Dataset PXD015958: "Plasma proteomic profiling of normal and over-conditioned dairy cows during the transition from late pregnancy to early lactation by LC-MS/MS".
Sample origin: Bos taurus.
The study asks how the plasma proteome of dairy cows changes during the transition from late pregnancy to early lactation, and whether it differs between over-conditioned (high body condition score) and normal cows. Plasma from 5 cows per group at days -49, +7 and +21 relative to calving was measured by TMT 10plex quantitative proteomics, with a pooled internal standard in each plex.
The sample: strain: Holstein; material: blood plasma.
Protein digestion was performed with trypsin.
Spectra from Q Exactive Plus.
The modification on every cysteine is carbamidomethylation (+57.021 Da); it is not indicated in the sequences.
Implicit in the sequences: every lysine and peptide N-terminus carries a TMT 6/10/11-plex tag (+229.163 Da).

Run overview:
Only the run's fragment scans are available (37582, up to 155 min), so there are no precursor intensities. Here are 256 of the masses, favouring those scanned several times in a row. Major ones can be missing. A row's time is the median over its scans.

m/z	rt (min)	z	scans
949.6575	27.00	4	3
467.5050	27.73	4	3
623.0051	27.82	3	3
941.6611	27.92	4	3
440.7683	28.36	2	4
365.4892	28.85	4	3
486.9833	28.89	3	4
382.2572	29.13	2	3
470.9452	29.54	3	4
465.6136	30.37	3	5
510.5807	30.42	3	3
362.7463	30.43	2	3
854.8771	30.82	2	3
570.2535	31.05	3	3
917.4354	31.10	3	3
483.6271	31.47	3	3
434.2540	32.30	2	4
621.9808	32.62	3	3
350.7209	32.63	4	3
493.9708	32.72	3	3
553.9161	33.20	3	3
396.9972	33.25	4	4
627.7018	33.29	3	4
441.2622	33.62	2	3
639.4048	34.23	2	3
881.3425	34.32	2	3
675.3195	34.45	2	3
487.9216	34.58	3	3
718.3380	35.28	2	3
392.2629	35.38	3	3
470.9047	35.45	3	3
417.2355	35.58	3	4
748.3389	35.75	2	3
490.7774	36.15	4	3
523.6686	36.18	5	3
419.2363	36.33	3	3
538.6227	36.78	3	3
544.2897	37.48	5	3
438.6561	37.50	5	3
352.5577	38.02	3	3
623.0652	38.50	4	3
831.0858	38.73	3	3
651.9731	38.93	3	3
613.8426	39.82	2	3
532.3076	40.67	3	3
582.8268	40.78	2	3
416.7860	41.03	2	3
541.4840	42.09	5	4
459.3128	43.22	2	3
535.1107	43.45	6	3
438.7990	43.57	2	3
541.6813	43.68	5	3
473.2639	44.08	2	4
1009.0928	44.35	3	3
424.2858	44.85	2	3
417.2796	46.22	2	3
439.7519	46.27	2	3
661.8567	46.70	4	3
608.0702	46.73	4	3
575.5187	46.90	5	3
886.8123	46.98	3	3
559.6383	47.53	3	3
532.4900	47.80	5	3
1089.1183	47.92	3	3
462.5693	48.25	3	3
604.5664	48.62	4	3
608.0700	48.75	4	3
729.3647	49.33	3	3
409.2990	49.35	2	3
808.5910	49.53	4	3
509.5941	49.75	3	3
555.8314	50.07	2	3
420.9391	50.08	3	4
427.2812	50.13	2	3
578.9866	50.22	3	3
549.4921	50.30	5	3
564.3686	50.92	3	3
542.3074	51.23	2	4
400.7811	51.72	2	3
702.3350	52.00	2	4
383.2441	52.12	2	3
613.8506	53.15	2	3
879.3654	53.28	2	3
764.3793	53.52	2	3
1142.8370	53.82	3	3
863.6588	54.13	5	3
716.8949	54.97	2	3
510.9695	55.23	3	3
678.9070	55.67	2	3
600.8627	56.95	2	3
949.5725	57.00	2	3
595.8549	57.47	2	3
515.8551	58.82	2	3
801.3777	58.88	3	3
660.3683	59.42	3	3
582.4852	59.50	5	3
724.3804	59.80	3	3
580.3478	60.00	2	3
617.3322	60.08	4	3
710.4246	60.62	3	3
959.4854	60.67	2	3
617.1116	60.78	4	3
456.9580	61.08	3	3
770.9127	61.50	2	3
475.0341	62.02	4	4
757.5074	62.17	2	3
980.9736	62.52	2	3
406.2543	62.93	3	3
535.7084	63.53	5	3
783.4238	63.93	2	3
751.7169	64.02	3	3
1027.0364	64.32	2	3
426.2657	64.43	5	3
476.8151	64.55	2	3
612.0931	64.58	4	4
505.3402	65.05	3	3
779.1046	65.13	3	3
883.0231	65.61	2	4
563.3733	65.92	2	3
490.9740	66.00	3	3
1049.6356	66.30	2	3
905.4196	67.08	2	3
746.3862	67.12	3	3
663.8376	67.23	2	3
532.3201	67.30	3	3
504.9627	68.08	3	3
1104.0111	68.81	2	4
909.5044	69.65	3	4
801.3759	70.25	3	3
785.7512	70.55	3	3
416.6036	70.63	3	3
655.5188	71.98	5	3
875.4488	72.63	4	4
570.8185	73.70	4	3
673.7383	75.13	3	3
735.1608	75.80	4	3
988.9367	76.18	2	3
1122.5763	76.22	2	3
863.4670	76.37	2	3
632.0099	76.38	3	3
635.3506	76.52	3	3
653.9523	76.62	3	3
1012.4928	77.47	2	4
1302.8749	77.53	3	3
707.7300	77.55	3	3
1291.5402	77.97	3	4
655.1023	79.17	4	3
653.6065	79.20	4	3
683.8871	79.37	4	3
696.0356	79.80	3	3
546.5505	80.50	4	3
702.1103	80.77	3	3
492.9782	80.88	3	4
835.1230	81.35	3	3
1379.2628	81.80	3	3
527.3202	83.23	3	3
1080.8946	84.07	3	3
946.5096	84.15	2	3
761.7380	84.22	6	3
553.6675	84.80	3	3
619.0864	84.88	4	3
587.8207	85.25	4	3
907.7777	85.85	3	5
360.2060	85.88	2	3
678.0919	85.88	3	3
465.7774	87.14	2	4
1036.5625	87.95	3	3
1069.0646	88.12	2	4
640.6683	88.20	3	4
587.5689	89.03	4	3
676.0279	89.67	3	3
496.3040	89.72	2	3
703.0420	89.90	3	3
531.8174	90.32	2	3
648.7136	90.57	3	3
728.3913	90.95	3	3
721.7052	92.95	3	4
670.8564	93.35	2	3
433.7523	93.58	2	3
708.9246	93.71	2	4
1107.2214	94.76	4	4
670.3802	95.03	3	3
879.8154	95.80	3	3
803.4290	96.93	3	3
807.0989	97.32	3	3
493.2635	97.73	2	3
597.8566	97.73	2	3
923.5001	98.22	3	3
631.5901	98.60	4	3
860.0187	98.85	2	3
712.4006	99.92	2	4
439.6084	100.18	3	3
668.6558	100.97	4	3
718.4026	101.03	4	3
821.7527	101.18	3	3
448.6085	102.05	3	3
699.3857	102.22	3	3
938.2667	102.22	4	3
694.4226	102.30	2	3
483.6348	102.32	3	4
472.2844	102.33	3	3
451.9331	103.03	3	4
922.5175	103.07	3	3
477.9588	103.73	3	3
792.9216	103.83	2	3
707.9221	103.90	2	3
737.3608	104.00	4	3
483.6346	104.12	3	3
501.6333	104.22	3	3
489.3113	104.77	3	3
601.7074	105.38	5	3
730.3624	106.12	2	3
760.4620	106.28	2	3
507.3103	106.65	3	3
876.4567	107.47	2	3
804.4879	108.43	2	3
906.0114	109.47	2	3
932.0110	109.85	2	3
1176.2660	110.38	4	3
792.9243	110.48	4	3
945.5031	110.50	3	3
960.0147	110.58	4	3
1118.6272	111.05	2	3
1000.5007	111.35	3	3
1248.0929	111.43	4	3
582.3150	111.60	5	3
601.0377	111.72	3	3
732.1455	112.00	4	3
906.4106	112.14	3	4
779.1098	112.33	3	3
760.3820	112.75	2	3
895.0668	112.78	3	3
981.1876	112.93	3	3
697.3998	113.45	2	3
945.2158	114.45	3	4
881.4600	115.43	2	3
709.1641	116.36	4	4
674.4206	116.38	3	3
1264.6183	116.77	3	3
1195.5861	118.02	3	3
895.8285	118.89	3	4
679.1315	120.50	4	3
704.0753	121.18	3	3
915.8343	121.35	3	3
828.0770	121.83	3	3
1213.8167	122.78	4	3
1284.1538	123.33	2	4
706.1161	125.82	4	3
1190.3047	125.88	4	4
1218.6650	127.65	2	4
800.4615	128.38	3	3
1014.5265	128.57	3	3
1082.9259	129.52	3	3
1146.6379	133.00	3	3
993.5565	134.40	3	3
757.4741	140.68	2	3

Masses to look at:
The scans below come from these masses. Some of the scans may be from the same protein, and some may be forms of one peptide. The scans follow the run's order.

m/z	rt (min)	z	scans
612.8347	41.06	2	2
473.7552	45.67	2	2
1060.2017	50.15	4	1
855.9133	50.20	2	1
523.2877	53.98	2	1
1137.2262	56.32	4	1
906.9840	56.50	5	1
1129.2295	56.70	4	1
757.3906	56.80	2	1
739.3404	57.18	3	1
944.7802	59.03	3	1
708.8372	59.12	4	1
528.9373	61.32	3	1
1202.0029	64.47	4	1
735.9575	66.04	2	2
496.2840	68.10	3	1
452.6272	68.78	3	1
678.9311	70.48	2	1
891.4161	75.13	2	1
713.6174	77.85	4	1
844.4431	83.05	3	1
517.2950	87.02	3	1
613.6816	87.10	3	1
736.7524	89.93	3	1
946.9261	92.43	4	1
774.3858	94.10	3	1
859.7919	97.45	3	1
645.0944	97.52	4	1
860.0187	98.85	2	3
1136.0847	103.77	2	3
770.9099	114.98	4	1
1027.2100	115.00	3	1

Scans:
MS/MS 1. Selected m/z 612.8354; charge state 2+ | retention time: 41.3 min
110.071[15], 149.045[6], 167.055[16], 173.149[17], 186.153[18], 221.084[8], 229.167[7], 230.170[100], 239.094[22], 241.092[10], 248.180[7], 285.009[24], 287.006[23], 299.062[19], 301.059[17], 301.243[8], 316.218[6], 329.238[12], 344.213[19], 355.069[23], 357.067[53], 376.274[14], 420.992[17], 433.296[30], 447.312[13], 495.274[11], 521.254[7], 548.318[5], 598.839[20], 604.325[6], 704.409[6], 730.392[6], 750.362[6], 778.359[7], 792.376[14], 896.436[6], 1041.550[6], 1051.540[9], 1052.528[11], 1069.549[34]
Proposed peptide: VCSTN[+0.9840]GK (0.65)
Fragment ions: y(1) (376.274), y(2) (433.296), y(3) (548.318), y(6) (896.436), b(1) (329.238), b(5) (792.376), a(1) (301.243), prec-NH3(2+) (604.325), whole tag (230.170)

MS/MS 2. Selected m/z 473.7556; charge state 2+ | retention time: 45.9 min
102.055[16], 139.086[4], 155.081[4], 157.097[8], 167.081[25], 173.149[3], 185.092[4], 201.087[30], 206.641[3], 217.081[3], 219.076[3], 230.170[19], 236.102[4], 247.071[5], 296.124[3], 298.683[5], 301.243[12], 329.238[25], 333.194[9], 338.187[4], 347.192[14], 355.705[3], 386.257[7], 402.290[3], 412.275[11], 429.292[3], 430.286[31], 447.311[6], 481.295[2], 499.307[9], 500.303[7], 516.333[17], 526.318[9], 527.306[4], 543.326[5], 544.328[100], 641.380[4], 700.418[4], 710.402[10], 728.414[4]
Proposed peptide: VTNPSEA (0.95)
Fragment ions: b(1) (329.238), b(2) (430.286), b(3) (544.328), b(4) (641.380), b(5) (728.414), y(2)-H2O (201.087), b(2)-H2O (412.275), b(3)-H2O (526.318), b(3)-NH3 (527.306), b(5)-H2O (710.402), a(1) (301.243), a(2) (402.290), a(3) (516.333), a(5) (700.418), int(PS-CO) (157.097), int(PS-H2O) (167.081), int(PS) (185.092), int(SE) (217.081), imm(E) (102.055), whole tag (230.170)

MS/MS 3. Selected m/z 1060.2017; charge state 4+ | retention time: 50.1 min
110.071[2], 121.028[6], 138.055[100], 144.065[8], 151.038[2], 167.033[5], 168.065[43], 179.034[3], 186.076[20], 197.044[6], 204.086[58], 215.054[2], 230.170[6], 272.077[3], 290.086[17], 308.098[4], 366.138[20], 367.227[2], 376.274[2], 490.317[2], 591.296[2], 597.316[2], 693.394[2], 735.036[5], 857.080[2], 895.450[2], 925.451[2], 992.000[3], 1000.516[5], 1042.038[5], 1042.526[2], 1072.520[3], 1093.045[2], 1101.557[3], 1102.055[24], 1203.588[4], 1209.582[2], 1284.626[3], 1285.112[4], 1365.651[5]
Proposed peptide: HTEQAEFHVSDN[+2236.7623]K selected as M+1 (0.90)
Fragment ions: y(1) (376.274), y(2) (490.317), b(1) (367.227), b(3) (597.316), b(6) (925.451), b(7) (1072.520), b(8) (1209.582), HexNAc fragment (138.055), HexNAc fragment (144.065), HexNAc-2H2O (168.065), HexNAc-H2O (186.076), HexNAc (204.086), NeuGc-H2O (290.086), NeuGc (308.098), HexHexNAc (366.138), Y1(3+) (735.036), Y0(2+) (1000.516), Y1(2+) (1102.055), Y2(2+) (1203.588), Y3(2+) (1284.626), Y4(2+) (1365.651), imm(H) (110.071), whole tag (230.170)

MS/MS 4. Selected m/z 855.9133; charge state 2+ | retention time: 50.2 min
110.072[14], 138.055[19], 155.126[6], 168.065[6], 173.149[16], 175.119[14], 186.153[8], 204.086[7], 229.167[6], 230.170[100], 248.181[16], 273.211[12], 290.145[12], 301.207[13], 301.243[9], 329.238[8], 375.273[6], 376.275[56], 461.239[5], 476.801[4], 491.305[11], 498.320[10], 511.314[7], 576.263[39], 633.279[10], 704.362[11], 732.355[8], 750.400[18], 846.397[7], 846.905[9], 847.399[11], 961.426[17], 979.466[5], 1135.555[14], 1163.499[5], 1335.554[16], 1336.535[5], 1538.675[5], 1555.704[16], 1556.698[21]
Proposed peptide: ACDGVNDCVDK (0.99)
Fragment ions: y(1) (376.275), y(2) (491.305), y(4) (750.400), y(6) (979.466), y(8) (1135.555), b(1) (301.207), b(2) (461.239), b(3) (576.263), b(4) (633.279), b(5) (732.355), b(6) (846.397), b(7) (961.426), b(10) (1335.554), a(1) (273.211), a(5) (704.362), prec-H2O(2+) (846.905), prec-NH3(2+) (847.399), whole tag (230.170)

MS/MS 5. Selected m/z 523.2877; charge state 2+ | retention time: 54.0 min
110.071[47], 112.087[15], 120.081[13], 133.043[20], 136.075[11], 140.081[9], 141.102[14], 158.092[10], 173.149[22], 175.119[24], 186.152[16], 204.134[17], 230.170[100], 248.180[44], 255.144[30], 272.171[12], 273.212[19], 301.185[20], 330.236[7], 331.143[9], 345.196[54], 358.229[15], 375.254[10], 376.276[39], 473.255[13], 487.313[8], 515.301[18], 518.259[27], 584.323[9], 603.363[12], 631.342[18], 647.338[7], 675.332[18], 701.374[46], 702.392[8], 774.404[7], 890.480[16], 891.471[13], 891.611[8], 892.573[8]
Proposed peptide: N[+0.9840]GLCVPR (0.99)
Fragment ions: y(1) (175.119), y(2) (272.171), y(6) (701.374), b(1) (345.196), b(3) (515.301), b(4) (675.332), b(5) (774.404), y(1)-NH3 (158.092), y(2)-NH3 (255.144), a(4) (647.338), int(GLC) (331.143), imm(R-NH3) (112.087), imm(C(cam)) (133.043), whole tag (230.170)

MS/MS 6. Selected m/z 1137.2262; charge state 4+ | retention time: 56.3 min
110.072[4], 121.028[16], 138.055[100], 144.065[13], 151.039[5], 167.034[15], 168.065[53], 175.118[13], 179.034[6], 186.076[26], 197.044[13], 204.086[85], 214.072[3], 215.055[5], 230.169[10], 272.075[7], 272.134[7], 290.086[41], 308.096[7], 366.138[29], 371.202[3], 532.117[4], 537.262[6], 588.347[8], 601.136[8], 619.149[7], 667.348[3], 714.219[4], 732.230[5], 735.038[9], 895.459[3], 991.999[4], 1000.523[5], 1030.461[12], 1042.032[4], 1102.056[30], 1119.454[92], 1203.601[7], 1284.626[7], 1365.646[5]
Proposed peptide: not identified

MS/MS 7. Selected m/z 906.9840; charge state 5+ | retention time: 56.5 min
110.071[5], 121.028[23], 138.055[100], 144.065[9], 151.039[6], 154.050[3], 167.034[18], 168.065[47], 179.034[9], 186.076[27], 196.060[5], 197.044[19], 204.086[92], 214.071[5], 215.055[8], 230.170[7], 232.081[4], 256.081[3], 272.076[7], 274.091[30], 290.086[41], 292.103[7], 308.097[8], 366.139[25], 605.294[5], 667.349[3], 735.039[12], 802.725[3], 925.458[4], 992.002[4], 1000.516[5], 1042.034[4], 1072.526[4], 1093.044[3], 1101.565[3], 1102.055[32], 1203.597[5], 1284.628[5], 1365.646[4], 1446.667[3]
Proposed peptide: HTEQAEFHVSDNK, glycosylated (about 2530 Da of glycan, composition uncertain), taking the precursor as the M+1 isotope peak (0.90)
Fragment ions: b(6) (925.458), b(7) (1072.526), b(8)(2+) (605.294), HexNAc fragment (138.055), HexNAc fragment (144.065), HexNAc-2H2O (168.065), HexNAc-H2O (186.076), HexNAc (204.086), NeuAc-H2O (274.091), NeuAc (292.103), HexHexNAc (366.139), Y0(3+) (667.349), Y1(3+) (735.039), Y2(3+) (802.725), Y0(2+) (1000.516), Y1(2+) (1102.055), Y2(2+) (1203.597), Y3(2+) (1284.628), Y4(2+) (1365.646), Y5(2+) (1446.667), imm(H) (110.071), whole tag (230.170)

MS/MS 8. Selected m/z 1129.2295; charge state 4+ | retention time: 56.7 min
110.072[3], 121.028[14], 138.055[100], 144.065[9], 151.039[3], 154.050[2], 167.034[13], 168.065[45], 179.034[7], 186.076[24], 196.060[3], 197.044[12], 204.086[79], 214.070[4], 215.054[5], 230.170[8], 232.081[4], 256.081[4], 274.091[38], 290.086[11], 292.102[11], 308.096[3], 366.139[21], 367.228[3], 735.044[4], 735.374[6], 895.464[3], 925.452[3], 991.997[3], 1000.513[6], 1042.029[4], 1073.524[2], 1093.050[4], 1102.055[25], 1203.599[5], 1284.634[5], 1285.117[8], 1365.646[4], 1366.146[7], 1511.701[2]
Proposed peptide: no reliable match

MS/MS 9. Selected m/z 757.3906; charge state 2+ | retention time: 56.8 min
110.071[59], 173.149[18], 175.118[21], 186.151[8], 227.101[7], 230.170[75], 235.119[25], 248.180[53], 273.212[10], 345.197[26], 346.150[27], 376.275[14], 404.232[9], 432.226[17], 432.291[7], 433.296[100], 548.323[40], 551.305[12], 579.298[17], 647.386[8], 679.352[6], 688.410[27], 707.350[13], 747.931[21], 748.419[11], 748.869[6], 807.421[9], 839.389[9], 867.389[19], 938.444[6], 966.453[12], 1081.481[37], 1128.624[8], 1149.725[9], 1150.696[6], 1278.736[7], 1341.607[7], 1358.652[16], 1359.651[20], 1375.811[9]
Proposed peptide: DSFQCVN[+0.9840]GK (0.99)
Fragment ions: y(1) (376.275), y(2) (433.296), y(3) (548.323), y(4) (647.386), y(5) (807.421), b(1) (345.197), b(2) (432.226), b(3) (579.298), b(4) (707.350), b(5) (867.389), b(6) (966.453), b(7) (1081.481), a(2) (404.232), a(3) (551.305), a(5) (839.389), prec-NH3(2+) (748.869), whole tag (230.170)

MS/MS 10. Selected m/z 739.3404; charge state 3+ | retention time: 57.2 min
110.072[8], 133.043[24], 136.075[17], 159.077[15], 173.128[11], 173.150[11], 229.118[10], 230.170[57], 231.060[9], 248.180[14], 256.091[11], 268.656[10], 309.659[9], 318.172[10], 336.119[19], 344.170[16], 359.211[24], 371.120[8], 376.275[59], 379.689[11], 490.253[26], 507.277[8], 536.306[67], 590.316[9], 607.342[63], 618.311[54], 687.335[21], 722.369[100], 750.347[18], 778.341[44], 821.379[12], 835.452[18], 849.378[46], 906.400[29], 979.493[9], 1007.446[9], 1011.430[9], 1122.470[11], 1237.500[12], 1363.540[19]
Proposed peptide: EMQCAGTDDGSIDACK (0.99)
Fragment ions: y(1) (376.275), y(2) (536.306), y(2)(2+) (268.656), y(3) (607.342), y(4) (722.369), y(5) (835.452), b(1) (359.211), b(2) (490.253), b(3) (618.311), b(4) (778.341), b(5) (849.378), b(6) (906.400), b(7) (1007.446), b(8) (1122.470), b(9) (1237.500), b(11)-H2O (1363.540), a(3) (590.316), a(4) (750.347), a(5) (821.379), int(GT) (159.077), int(ID) (229.118), int(DD) (231.060), imm(C(cam)) (133.043), whole tag (230.170)

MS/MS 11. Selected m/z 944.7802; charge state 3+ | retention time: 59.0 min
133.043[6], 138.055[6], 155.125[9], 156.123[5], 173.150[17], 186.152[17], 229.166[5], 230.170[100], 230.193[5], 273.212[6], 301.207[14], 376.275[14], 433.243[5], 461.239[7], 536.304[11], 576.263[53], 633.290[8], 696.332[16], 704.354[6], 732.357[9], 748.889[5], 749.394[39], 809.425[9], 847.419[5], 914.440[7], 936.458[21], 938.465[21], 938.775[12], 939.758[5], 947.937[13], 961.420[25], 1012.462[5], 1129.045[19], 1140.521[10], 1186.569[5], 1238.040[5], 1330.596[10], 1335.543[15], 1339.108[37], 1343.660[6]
Against scan 4, this peptide measures about 1121.51 Da heavier. Recurring here: scan 4's b(1), b(2), b(3), b(4), b(5), b(7), b(10) and y(1).
Proposed peptide: ACDGVNDCVDKSDELCCK (0.99)
Fragment ions: y(1) (376.275), y(2) (536.304), y(3) (696.332), y(4) (809.425), y(5) (938.465), y(7) (1140.521), y(8)(2+) (749.394), y(11)(2+) (936.458), y(15)(2+) (1129.045), y(16)(2+) (1186.569), b(1) (301.207), b(2) (461.239), b(3) (576.263), b(4) (633.290), b(5) (732.357), b(7) (961.420), b(10) (1335.543), b(13)(2+) (947.937), b(14)(2+) (1012.462), y(10)-H2O(2+) (847.419), a(1) (273.212), a(2) (433.243), prec-H2O(3+) (938.775), imm(C(cam)) (133.043), whole tag (230.170)

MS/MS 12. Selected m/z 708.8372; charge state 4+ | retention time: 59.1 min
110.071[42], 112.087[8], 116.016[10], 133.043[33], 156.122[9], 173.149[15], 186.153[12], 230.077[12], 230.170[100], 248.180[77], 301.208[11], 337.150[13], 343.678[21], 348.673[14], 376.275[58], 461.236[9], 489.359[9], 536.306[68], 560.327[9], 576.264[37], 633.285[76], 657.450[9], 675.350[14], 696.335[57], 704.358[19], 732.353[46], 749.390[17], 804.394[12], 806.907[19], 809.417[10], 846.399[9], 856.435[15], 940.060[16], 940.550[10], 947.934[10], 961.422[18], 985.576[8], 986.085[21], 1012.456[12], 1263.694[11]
Same neutral mass as scan 11, at another charge and at about the same time. Recurring here: that scan's b(7), b(13)(2+), b(14)(2+), y(1), y(2), y(3), y(4) and y(8)(2+).
Proposed peptide: ACDGVNDCVDKSDELCCK (0.99)
Fragment ions: y(1) (376.275), y(2) (536.306), y(3) (696.335), y(3)(2+) (348.673), y(4) (809.417), y(8)(2+) (749.390), y(9)(2+) (806.907), y(10)(2+) (856.435), b(1) (301.208), b(2) (461.236), b(3) (576.264), b(4) (633.285), b(5) (732.353), b(6) (846.399), b(7) (961.422), b(13)(2+) (947.934), b(14)(2+) (1012.456), a(5) (704.358), int(ND) (230.077), int(DKSD) (675.350), imm(C(cam)) (133.043), whole tag (230.170)

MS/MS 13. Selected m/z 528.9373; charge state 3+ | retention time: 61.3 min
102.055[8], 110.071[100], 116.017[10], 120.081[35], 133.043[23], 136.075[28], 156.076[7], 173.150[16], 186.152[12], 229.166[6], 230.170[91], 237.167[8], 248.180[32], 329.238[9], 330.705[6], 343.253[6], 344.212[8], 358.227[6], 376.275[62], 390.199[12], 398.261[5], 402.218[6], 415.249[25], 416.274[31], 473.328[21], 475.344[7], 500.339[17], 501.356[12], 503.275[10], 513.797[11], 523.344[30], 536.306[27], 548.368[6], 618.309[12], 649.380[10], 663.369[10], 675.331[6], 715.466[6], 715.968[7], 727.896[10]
Proposed peptide: CIDGTCLCK (0.99)
Fragment ions: y(1) (376.275), y(2) (536.306), y(3) (649.380), b(1) (390.199), b(3) (618.309), b(4) (675.331), imm(C(cam)) (133.043), whole tag (230.170)

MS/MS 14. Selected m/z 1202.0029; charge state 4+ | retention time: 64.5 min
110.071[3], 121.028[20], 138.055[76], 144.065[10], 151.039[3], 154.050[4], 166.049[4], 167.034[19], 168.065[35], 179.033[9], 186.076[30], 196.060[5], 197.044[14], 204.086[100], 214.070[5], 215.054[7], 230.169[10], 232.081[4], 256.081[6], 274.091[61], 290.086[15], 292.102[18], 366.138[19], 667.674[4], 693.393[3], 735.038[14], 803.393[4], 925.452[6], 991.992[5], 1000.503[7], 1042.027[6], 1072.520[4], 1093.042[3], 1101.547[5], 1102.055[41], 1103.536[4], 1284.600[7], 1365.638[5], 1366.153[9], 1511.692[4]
Proposed peptide: unidentified

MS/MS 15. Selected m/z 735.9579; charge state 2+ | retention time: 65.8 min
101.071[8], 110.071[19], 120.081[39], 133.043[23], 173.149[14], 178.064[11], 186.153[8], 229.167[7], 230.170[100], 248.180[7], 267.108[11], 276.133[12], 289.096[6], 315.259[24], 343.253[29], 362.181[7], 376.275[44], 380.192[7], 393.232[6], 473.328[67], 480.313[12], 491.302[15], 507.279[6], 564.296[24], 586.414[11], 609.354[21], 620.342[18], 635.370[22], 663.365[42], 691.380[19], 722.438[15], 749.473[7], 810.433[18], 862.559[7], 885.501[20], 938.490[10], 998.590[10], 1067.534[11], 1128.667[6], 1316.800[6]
Proposed peptide: IHELYLPK (0.99)
Fragment ions: y(1) (376.275), y(2) (473.328), y(3) (586.414), y(4) (749.473), y(5) (862.559), y(7) (1128.667), b(1) (343.253), b(2) (480.313), b(3) (609.354), b(4) (722.438), b(5) (885.501), b(6) (998.590), a(1) (315.259), int(HEL-H2O) (362.181), int(HEL) (380.192), imm(H) (110.071), whole tag (230.170)
Further peaks fit a co-eluting peptide: YNGVFQECCQAEDK [z=3] - y(2) (491.302), b(2) (507.279), b(3) (564.296), y(3) (620.342), b(4) (663.365), y(4) (691.380), b(5) (810.433), b(6) (938.490), b(7) (1067.534)

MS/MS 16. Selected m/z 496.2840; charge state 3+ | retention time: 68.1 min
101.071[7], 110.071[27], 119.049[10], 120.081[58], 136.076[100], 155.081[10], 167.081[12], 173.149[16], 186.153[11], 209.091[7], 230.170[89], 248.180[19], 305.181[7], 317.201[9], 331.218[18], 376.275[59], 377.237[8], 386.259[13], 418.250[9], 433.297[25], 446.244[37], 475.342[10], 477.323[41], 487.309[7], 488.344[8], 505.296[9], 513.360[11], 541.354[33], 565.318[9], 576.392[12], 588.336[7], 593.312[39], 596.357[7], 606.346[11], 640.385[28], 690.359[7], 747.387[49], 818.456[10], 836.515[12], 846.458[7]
Proposed peptide: SEFPGVYTK selected as M+1 (0.99)
Fragment ions: y(1) (376.275), y(2) (477.323), y(3) (640.385), b(1) (317.201), b(2) (446.244), b(3) (593.312), b(4) (690.359), b(5) (747.387), b(6) (846.458), a(2) (418.250), a(3) (565.318), a(6) (818.456), int(PG) (155.081), imm(F) (120.081), imm(Y) (136.076), whole tag (230.170)

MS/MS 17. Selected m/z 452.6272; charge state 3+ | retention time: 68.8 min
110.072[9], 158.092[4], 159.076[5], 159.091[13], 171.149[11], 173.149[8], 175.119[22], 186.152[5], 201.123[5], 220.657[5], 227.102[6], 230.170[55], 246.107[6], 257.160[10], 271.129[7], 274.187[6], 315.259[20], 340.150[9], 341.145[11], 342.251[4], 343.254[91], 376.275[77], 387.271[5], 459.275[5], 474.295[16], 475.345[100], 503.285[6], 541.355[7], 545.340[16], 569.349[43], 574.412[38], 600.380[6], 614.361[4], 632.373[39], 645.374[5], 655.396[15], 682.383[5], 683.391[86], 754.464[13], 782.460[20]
Proposed peptide: LPENVVVK (0.99)
Fragment ions: y(1) (376.275), y(2) (475.345), y(3) (574.412), b(1) (343.254), b(3) (569.349), b(4) (683.391), b(5) (782.460), a(1) (315.259), a(3) (541.355), a(4) (655.396), a(5) (754.464), int(PE) (227.102), int(PEN) (341.145), whole tag (230.170)

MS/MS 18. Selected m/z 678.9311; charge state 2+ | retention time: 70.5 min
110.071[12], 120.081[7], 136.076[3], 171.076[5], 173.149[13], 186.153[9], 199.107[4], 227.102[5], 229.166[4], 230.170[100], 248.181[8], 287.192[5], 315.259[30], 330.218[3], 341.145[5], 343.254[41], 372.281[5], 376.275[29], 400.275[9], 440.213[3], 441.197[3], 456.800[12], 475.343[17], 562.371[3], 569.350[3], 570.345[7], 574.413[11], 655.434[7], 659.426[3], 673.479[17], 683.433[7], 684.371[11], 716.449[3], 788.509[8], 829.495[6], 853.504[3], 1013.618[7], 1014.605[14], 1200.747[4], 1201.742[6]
Compared with scan 17, this peptide measures about 0.99 Da heavier. The peaks in common include that scan's b(1), b(3), y(1), y(2) and y(3). Moved by the same mass: scan 17's b(4) to 684.371.
Proposed peptide: LPEN[+0.9840]VVVK (0.99)
Fragment ions: y(1) (376.275), y(2) (475.343), y(3) (574.413), y(4) (673.479), y(5) (788.509), y(7) (1014.605), b(1) (343.254), b(3) (569.350), b(4) (684.371), a(1) (315.259), int(PE-CO) (199.107), int(PE) (227.102), int(PEN[+0.9840]V) (441.197), whole tag (230.170)

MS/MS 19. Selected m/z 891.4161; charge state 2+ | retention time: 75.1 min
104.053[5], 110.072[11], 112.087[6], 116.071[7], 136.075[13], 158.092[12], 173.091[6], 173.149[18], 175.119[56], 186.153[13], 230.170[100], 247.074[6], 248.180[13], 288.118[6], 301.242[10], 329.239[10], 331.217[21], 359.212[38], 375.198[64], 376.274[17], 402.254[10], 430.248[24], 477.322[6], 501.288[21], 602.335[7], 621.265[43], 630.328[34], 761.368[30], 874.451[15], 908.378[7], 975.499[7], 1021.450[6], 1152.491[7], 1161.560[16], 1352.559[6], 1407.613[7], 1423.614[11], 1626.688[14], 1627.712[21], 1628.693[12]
Proposed peptide: EAAEMLTADMDAER (0.99)
Fragment ions: y(1) (175.119), y(3) (375.198), y(5) (621.265), y(8) (908.378), y(9) (1021.450), y(10) (1152.491), y(13) (1423.614), b(1) (359.212), b(2) (430.248), b(3) (501.288), b(4) (630.328), b(5) (761.368), b(6) (874.451), b(7) (975.499), b(9) (1161.560), y(1)-NH3 (158.092), a(1) (331.217), a(2) (402.254), a(4) (602.335), int(TA) (173.091), int(DM) (247.074), int(TAD) (288.118), imm(M) (104.053), imm(R-NH3) (112.087), whole tag (230.170)

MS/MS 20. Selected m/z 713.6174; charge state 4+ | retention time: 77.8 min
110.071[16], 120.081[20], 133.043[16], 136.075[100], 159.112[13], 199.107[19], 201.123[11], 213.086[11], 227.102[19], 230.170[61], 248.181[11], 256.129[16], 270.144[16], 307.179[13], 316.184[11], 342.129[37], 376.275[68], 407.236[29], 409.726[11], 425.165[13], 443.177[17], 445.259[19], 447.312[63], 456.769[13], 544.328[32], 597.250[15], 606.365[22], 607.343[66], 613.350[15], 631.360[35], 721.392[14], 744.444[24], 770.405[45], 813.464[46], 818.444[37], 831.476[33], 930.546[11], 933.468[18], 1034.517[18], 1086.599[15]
Proposed peptide: SQVSLSVSSVTPEDTATYYCAK (0.99)
Fragment ions: y(1) (376.275), y(2) (447.312), y(3) (607.343), y(4) (770.405), y(5) (933.468), y(6) (1034.517), b(2) (445.259), b(3) (544.328), b(4) (631.360), b(5) (744.444), b(6) (831.476), b(7) (930.546), b(4)-H2O (613.350), b(6)-H2O (813.464), b(9)-H2O (1086.599), int(TP) (199.107), int(SL) (201.123), int(PE) (227.102), int(PED) (342.129), int(TPED) (443.177), imm(C(cam)) (133.043), imm(Y) (136.075), whole tag (230.170)

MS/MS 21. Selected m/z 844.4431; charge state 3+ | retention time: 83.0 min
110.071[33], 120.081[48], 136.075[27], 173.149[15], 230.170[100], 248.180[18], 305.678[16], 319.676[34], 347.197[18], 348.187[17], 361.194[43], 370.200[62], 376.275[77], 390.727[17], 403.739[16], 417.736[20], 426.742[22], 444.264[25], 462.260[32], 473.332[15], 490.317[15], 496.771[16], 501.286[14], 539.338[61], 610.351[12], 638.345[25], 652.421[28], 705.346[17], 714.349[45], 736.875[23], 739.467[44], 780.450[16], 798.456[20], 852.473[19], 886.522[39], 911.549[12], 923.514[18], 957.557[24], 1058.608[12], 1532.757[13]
Proposed peptide: VDGHTLASSNTDFAFSLYK (0.99)
Fragment ions: y(1) (376.275), y(2) (539.338), y(3) (652.421), y(5) (886.522), y(6) (957.557), b(2) (444.264), b(3) (501.286), b(4) (638.345), b(4)(2+) (319.676), b(5)(2+) (370.200), b(6) (852.473), b(6)(2+) (426.742), b(7) (923.514), b(7)(2+) (462.260), b(12)(2+) (714.349), b(5)-H2O(2+) (361.194), b(6)-H2O(2+) (417.736), b(8)-H2O(2+) (496.771), b(12)-H2O(2+) (705.346), a(4) (610.351), imm(H) (110.071), imm(F) (120.081), imm(Y) (136.075), whole tag (230.170)

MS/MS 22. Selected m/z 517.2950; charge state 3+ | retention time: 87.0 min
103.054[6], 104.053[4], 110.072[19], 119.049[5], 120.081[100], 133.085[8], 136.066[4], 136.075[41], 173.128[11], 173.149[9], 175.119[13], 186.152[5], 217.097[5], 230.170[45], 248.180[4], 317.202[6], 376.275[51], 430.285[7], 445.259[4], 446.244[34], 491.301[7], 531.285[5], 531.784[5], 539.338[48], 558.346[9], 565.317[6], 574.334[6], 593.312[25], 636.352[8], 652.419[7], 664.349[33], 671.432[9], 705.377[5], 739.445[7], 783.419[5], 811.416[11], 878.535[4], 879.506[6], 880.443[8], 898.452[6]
Against scan 21, this peptide measures about 981.44 Da lighter. Recurring here: scan 21's y(1), y(2) and y(3).
Proposed peptide: TDFAFSLYK (0.99)
Fragment ions: y(1) (376.275), y(2) (539.338), y(3) (652.419), b(2) (446.244), b(3) (593.312), b(4) (664.349), b(5) (811.416), b(6) (898.452), b(6)-H2O (880.443), a(3) (565.317), a(4) (636.352), a(5) (783.419), imm(F) (120.081), imm(Y) (136.075), whole tag (230.170)

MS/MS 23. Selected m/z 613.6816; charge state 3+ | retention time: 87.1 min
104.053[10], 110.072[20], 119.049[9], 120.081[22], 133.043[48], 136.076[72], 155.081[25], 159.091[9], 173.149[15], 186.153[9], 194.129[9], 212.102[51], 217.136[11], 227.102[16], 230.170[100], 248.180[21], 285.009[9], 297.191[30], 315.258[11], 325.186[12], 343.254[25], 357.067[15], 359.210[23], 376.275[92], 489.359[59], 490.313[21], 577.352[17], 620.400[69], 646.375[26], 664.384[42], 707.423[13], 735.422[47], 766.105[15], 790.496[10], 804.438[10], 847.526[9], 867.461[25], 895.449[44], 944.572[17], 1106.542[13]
Proposed peptide: LFSSACPGGIMLK (0.99)
Fragment ions: y(1) (376.275), y(2) (489.359), y(3) (620.400), y(5) (790.496), y(6) (847.526), y(7) (944.572), b(1) (343.254), b(3) (577.352), b(4) (664.384), b(5) (735.422), b(6) (895.449), b(9) (1106.542), b(4)-H2O (646.375), a(1) (315.258), a(5) (707.423), a(6) (867.461), int(PG) (155.081), int(PGG) (212.102), int(PGGI) (325.186), imm(M) (104.053), imm(F) (120.081), imm(C(cam)) (133.043), whole tag (230.170)

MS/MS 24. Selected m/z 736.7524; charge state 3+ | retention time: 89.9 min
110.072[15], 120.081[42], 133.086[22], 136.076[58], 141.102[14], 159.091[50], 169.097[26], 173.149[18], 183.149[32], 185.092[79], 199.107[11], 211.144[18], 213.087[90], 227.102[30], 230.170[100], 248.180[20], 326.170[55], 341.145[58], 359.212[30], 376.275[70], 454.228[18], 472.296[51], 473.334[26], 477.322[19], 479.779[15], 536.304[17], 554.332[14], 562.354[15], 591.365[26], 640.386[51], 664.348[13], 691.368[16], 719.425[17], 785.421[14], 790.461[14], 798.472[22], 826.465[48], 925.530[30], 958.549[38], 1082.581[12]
Proposed peptide: EIPAWVPLDPAAQNTK (0.99)
Fragment ions: y(1) (376.275), y(2) (477.322), y(3) (591.365), y(4) (719.425), y(5) (790.461), y(7) (958.549), y(7)(2+) (479.779), b(1) (359.212), b(2) (472.296), b(4) (640.386), b(5) (826.465), b(6) (925.530), a(5) (798.472), int(PLD) (326.170), imm(W) (159.091), whole tag (230.170)

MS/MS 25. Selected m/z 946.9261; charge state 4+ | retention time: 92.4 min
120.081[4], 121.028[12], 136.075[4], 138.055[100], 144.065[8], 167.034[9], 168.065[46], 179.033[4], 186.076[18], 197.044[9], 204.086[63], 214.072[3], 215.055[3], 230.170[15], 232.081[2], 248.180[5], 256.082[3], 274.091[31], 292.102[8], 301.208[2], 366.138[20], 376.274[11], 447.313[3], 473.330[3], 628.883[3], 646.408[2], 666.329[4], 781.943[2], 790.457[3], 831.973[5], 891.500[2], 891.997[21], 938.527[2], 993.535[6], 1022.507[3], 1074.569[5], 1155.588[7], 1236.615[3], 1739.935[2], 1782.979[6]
Proposed peptide: unknown

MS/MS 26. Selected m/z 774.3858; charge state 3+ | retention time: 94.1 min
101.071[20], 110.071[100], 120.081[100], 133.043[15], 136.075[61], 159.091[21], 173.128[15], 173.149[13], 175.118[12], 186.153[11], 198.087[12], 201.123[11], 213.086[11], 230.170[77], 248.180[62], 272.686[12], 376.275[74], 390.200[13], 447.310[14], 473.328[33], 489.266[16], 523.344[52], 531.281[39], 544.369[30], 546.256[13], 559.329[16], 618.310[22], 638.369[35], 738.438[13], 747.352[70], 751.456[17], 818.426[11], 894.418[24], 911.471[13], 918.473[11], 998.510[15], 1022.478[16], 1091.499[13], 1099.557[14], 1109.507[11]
Proposed peptide: CVEEFQSLTSCLDFK (0.90)
Fragment ions: y(1) (376.275), y(2) (523.344), y(3) (638.369), y(4) (751.456), y(5) (911.471), y(6) (998.510), y(7) (1099.557), b(1) (390.200), b(2) (489.266), b(3) (618.310), b(4) (747.352), b(5) (894.418), b(6) (1022.478), b(7) (1109.507), b(7)-H2O (1091.499), int(SL-CO) (173.128), int(SL) (201.123), imm(Q) (101.071), imm(F) (120.081), imm(C(cam)) (133.043), whole tag (230.170)

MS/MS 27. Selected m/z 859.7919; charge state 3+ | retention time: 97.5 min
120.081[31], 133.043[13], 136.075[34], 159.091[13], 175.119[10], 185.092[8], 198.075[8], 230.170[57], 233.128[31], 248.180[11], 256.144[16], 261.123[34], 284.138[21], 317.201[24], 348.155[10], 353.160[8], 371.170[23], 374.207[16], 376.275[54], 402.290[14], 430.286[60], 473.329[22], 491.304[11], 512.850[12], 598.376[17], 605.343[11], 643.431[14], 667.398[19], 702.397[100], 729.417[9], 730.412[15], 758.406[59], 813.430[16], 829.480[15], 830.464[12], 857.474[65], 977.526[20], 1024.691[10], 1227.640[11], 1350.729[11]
Proposed peptide: SIPACVPWSPYLFQPNDK (0.99)
Fragment ions: y(1) (376.275), y(2) (491.304), y(3) (605.343), y(4) (702.397), y(5) (830.464), y(6) (977.526), y(9) (1350.729), b(1) (317.201), b(2) (430.286), b(4) (598.376), b(5) (758.406), b(6) (857.474), b(9) (1227.640), y(5)-NH3 (813.430), a(2) (402.290), a(5) (730.412), a(6) (829.480), int(SP) (185.092), int(PY-CO) (233.128), int(PW-CO) (256.144), int(PY) (261.123), int(PW) (284.138), int(SPY) (348.155), int(PWS-H2O) (353.160), int(PWS) (371.170), int(PYL) (374.207), imm(F) (120.081), imm(C(cam)) (133.043), imm(Y) (136.075), imm(W) (159.091), whole tag (230.170)

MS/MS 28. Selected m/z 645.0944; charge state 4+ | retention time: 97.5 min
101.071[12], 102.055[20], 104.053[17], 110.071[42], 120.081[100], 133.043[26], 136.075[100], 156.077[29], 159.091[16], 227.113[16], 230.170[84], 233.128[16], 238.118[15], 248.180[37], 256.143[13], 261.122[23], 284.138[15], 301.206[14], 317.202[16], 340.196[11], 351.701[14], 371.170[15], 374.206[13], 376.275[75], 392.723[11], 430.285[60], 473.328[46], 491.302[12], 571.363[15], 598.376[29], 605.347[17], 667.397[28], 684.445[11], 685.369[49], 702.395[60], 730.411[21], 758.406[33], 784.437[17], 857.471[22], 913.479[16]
Same neutral mass as scan 27, in a different charge state and at about the same time. Shared peaks include scan 27's b(2), b(4), b(5), b(6), y(1), y(2), y(3) and y(4).
Proposed peptide: SIPACVPWSPYLFQPNDK (0.99)
Fragment ions: y(1) (376.275), y(2) (491.302), y(3) (605.347), y(4) (702.395), y(4)(2+) (351.701), b(1) (317.202), b(2) (430.285), b(4) (598.376), b(5) (758.406), b(6) (857.471), y(4)-NH3 (685.369), a(5) (730.411), int(PY-CO) (233.128), int(PW-CO) (256.143), int(PY) (261.122), int(PW) (284.138), int(PWS) (371.170), int(PYL) (374.206), imm(Q) (101.071), imm(F) (120.081), imm(C(cam)) (133.043), imm(Y) (136.075), imm(W) (159.091), whole tag (230.170)

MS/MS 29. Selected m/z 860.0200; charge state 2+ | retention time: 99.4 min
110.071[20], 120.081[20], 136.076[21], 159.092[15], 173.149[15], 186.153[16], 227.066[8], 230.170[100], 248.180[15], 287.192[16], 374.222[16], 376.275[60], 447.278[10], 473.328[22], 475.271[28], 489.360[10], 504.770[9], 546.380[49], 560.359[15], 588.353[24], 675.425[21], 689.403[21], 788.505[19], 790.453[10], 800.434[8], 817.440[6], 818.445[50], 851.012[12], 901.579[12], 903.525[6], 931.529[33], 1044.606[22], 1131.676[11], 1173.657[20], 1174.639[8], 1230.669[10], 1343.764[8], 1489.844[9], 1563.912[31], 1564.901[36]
Proposed peptide: GSTLTEILEGLK (0.99)
Fragment ions: y(1) (376.275), y(2) (489.360), y(3) (546.380), y(4) (675.425), y(5) (788.505), y(6) (901.579), y(8) (1131.676), b(1) (287.192), b(2) (374.222), b(3) (475.271), b(4) (588.353), b(5) (689.403), b(6) (818.445), b(7) (931.529), b(8) (1044.606), b(9) (1173.657), b(10) (1230.669), b(11) (1343.764), b(6)-H2O (800.434), a(3) (447.278), a(4) (560.359), a(6) (790.453), prec-H2O(2+) (851.012), whole tag (230.170)

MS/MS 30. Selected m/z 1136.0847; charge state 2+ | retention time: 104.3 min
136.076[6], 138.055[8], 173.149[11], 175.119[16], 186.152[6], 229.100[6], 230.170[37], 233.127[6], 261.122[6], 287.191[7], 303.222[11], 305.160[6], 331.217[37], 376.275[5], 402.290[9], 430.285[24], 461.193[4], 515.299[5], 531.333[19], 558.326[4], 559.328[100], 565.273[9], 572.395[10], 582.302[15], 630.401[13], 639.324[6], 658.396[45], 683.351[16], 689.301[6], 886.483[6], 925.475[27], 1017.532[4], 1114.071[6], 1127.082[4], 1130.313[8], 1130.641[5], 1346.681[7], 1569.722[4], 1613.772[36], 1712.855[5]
Proposed peptide: TVEVPMMTLDLETPYFR (0.99)
Fragment ions: y(1) (175.119), y(4) (582.302), y(5) (683.351), y(7) (925.475), y(13) (1613.772), b(1) (331.217), b(2) (430.285), b(3) (559.328), b(4) (658.396), b(6) (886.483), b(7) (1017.532), b(10) (1346.681), y(2)-NH3 (305.160), y(4)-NH3 (565.273), a(1) (303.222), a(2) (402.290), a(3) (531.333), a(4) (630.401), prec-H2O(2+) (1127.082), int(PM) (229.100), int(PY-CO) (233.127), int(PY) (261.122), int(PMMTLD) (689.301), imm(Y) (136.076), whole tag (230.170)

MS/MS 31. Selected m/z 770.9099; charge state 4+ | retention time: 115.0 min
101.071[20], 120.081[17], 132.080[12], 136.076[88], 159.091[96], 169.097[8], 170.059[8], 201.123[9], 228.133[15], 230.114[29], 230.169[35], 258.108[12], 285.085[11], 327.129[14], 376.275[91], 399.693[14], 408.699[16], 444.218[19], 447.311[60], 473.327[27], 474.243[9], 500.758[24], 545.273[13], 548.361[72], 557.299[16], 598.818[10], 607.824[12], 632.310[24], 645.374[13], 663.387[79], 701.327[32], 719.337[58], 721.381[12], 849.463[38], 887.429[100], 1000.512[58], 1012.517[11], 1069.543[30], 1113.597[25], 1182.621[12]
Proposed peptide: TFRGLDGHTPQPSEGRAAPGALGSGQAGR selected as M+3 (0.60)
Fragment ions: y(7) (632.310), b(8) (1113.597), b(8)(2+) (557.299), b(9)(2+) (607.824), b(9)-H2O(2+) (598.818), imm(Q) (101.071), imm(F) (120.081), whole tag (230.169)

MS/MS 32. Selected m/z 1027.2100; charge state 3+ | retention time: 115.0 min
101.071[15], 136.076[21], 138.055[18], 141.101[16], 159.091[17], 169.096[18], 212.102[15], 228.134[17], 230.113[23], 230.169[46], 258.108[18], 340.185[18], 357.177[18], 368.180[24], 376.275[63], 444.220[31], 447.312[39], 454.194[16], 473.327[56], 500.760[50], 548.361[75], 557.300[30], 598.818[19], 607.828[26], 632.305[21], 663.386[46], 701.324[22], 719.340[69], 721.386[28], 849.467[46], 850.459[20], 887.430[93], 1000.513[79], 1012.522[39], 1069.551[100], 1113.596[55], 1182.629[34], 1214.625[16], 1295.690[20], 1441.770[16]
Proposed peptide: TFRGLDGHTPQPSEGRAAPGALGSGQAGR selected as M+2 (0.60)
Fragment ions: y(7) (632.305), b(8) (1113.596), b(8)(2+) (557.300), b(9) (1214.625), b(9)(2+) (607.828), b(24)(2+) (1295.690), b(9)-H2O(2+) (598.818), imm(Q) (101.071), whole tag (230.169)

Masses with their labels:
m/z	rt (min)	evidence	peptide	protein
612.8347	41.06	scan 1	VCSTN[+0.9840]GK (uncertain)	CFI, if the peptide is right
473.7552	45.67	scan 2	VTNPSEA	SERPINA3-1 (or a close relative)
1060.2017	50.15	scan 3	HTEQAEFHVSDN[+2236.7623]K selected as M+1	SERPINA3-1 (or a close relative)
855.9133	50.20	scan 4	ACDGVNDCVDK	CFI
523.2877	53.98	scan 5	N[+0.9840]GLCVPR	APOM
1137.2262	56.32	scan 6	unknown	-
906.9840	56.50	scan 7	HTEQAEFHVSDNK carrying about 2530 Da of N-glycan of unsettled composition, taking the precursor as the M+1 isotope peak	SERPINA3-1 (or a close relative)
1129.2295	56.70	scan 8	unknown	-
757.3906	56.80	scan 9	DSFQCVN[+0.9840]GK	CFI
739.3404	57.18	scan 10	EMQCAGTDDGSIDACK	CFI
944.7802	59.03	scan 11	ACDGVNDCVDKSDELCCK	CFI
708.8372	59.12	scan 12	ACDGVNDCVDKSDELCCK	CFI
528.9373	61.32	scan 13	CIDGTCLCK	CFI
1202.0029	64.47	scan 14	unknown	-
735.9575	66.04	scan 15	IHELYLPK	SERPINA3-1 (or a close relative)
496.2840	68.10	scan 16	SEFPGVYTK selected as M+1	CFI
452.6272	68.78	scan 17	LPENVVVK	SERPINA3-1 (or a close relative)
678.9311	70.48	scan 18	LPEN[+0.9840]VVVK	SERPINA3-1 (or a close relative)
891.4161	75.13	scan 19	EAAEMLTADMDAER	CFI
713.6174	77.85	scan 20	SQVSLSVSSVTPEDTATYYCAK	Ig-like domain-containing protein (G3N188)
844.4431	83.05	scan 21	VDGHTLASSNTDFAFSLYK	SERPINA3-1 (or a close relative)
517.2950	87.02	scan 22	TDFAFSLYK	SERPINA3-1 (or a close relative)
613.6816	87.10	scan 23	LFSSACPGGIMLK	APOM
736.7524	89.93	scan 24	EIPAWVPLDPAAQNTK	AZGP1
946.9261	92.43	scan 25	unknown	-
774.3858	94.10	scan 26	CVEEFQSLTSCLDFK	APOM
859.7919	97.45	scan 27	SIPACVPWSPYLFQPNDK	CFI
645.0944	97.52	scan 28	SIPACVPWSPYLFQPNDK	CFI
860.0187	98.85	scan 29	GSTLTEILEGLK	SERPINA3-1 (or a close relative)
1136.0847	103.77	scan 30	TVEVPMMTLDLETPYFR	SERPINA3-1 (or a close relative)
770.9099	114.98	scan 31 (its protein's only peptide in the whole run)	TFRGLDGHTPQPSEGRAAPGALGSGQAGR selected as M+3 (uncertain)	LBX2, if the peptide is right (rests on one peptide)
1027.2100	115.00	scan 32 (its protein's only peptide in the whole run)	TFRGLDGHTPQPSEGRAAPGALGSGQAGR selected as M+2 (uncertain)	LBX2, if the peptide is right (rests on one peptide)

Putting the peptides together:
- Scans 2, 3, 7, 15, 17, 18, 21, 22, 29 and 30: 8 peptides of Serpin A3-1 (SERPINA3-1, Q9TTE1). These scans cover residues 25-32, 38-56, 87-98, 219-248, 301-308 and 405-411 of its 411 residues. Each could also come from a close relative.
- Scans 4, 9, 10, 11, 12, 13, 16, 19, 27 and 28: 8 peptides of Complement factor I (CFI, A0A3Q1MIF4). These scans cover residues 93-101, 260-268, 275-292, 338-351, 484-501, 542-557 and 588-596 of its 618 residues. Scan 1 may belong here too.
- Scans 5, 23 and 26: 3 peptides of Apolipoprotein M (APOM, F1MYX2). These scans cover residues 120-126, 151-163 and 185-199 of its 216 residues.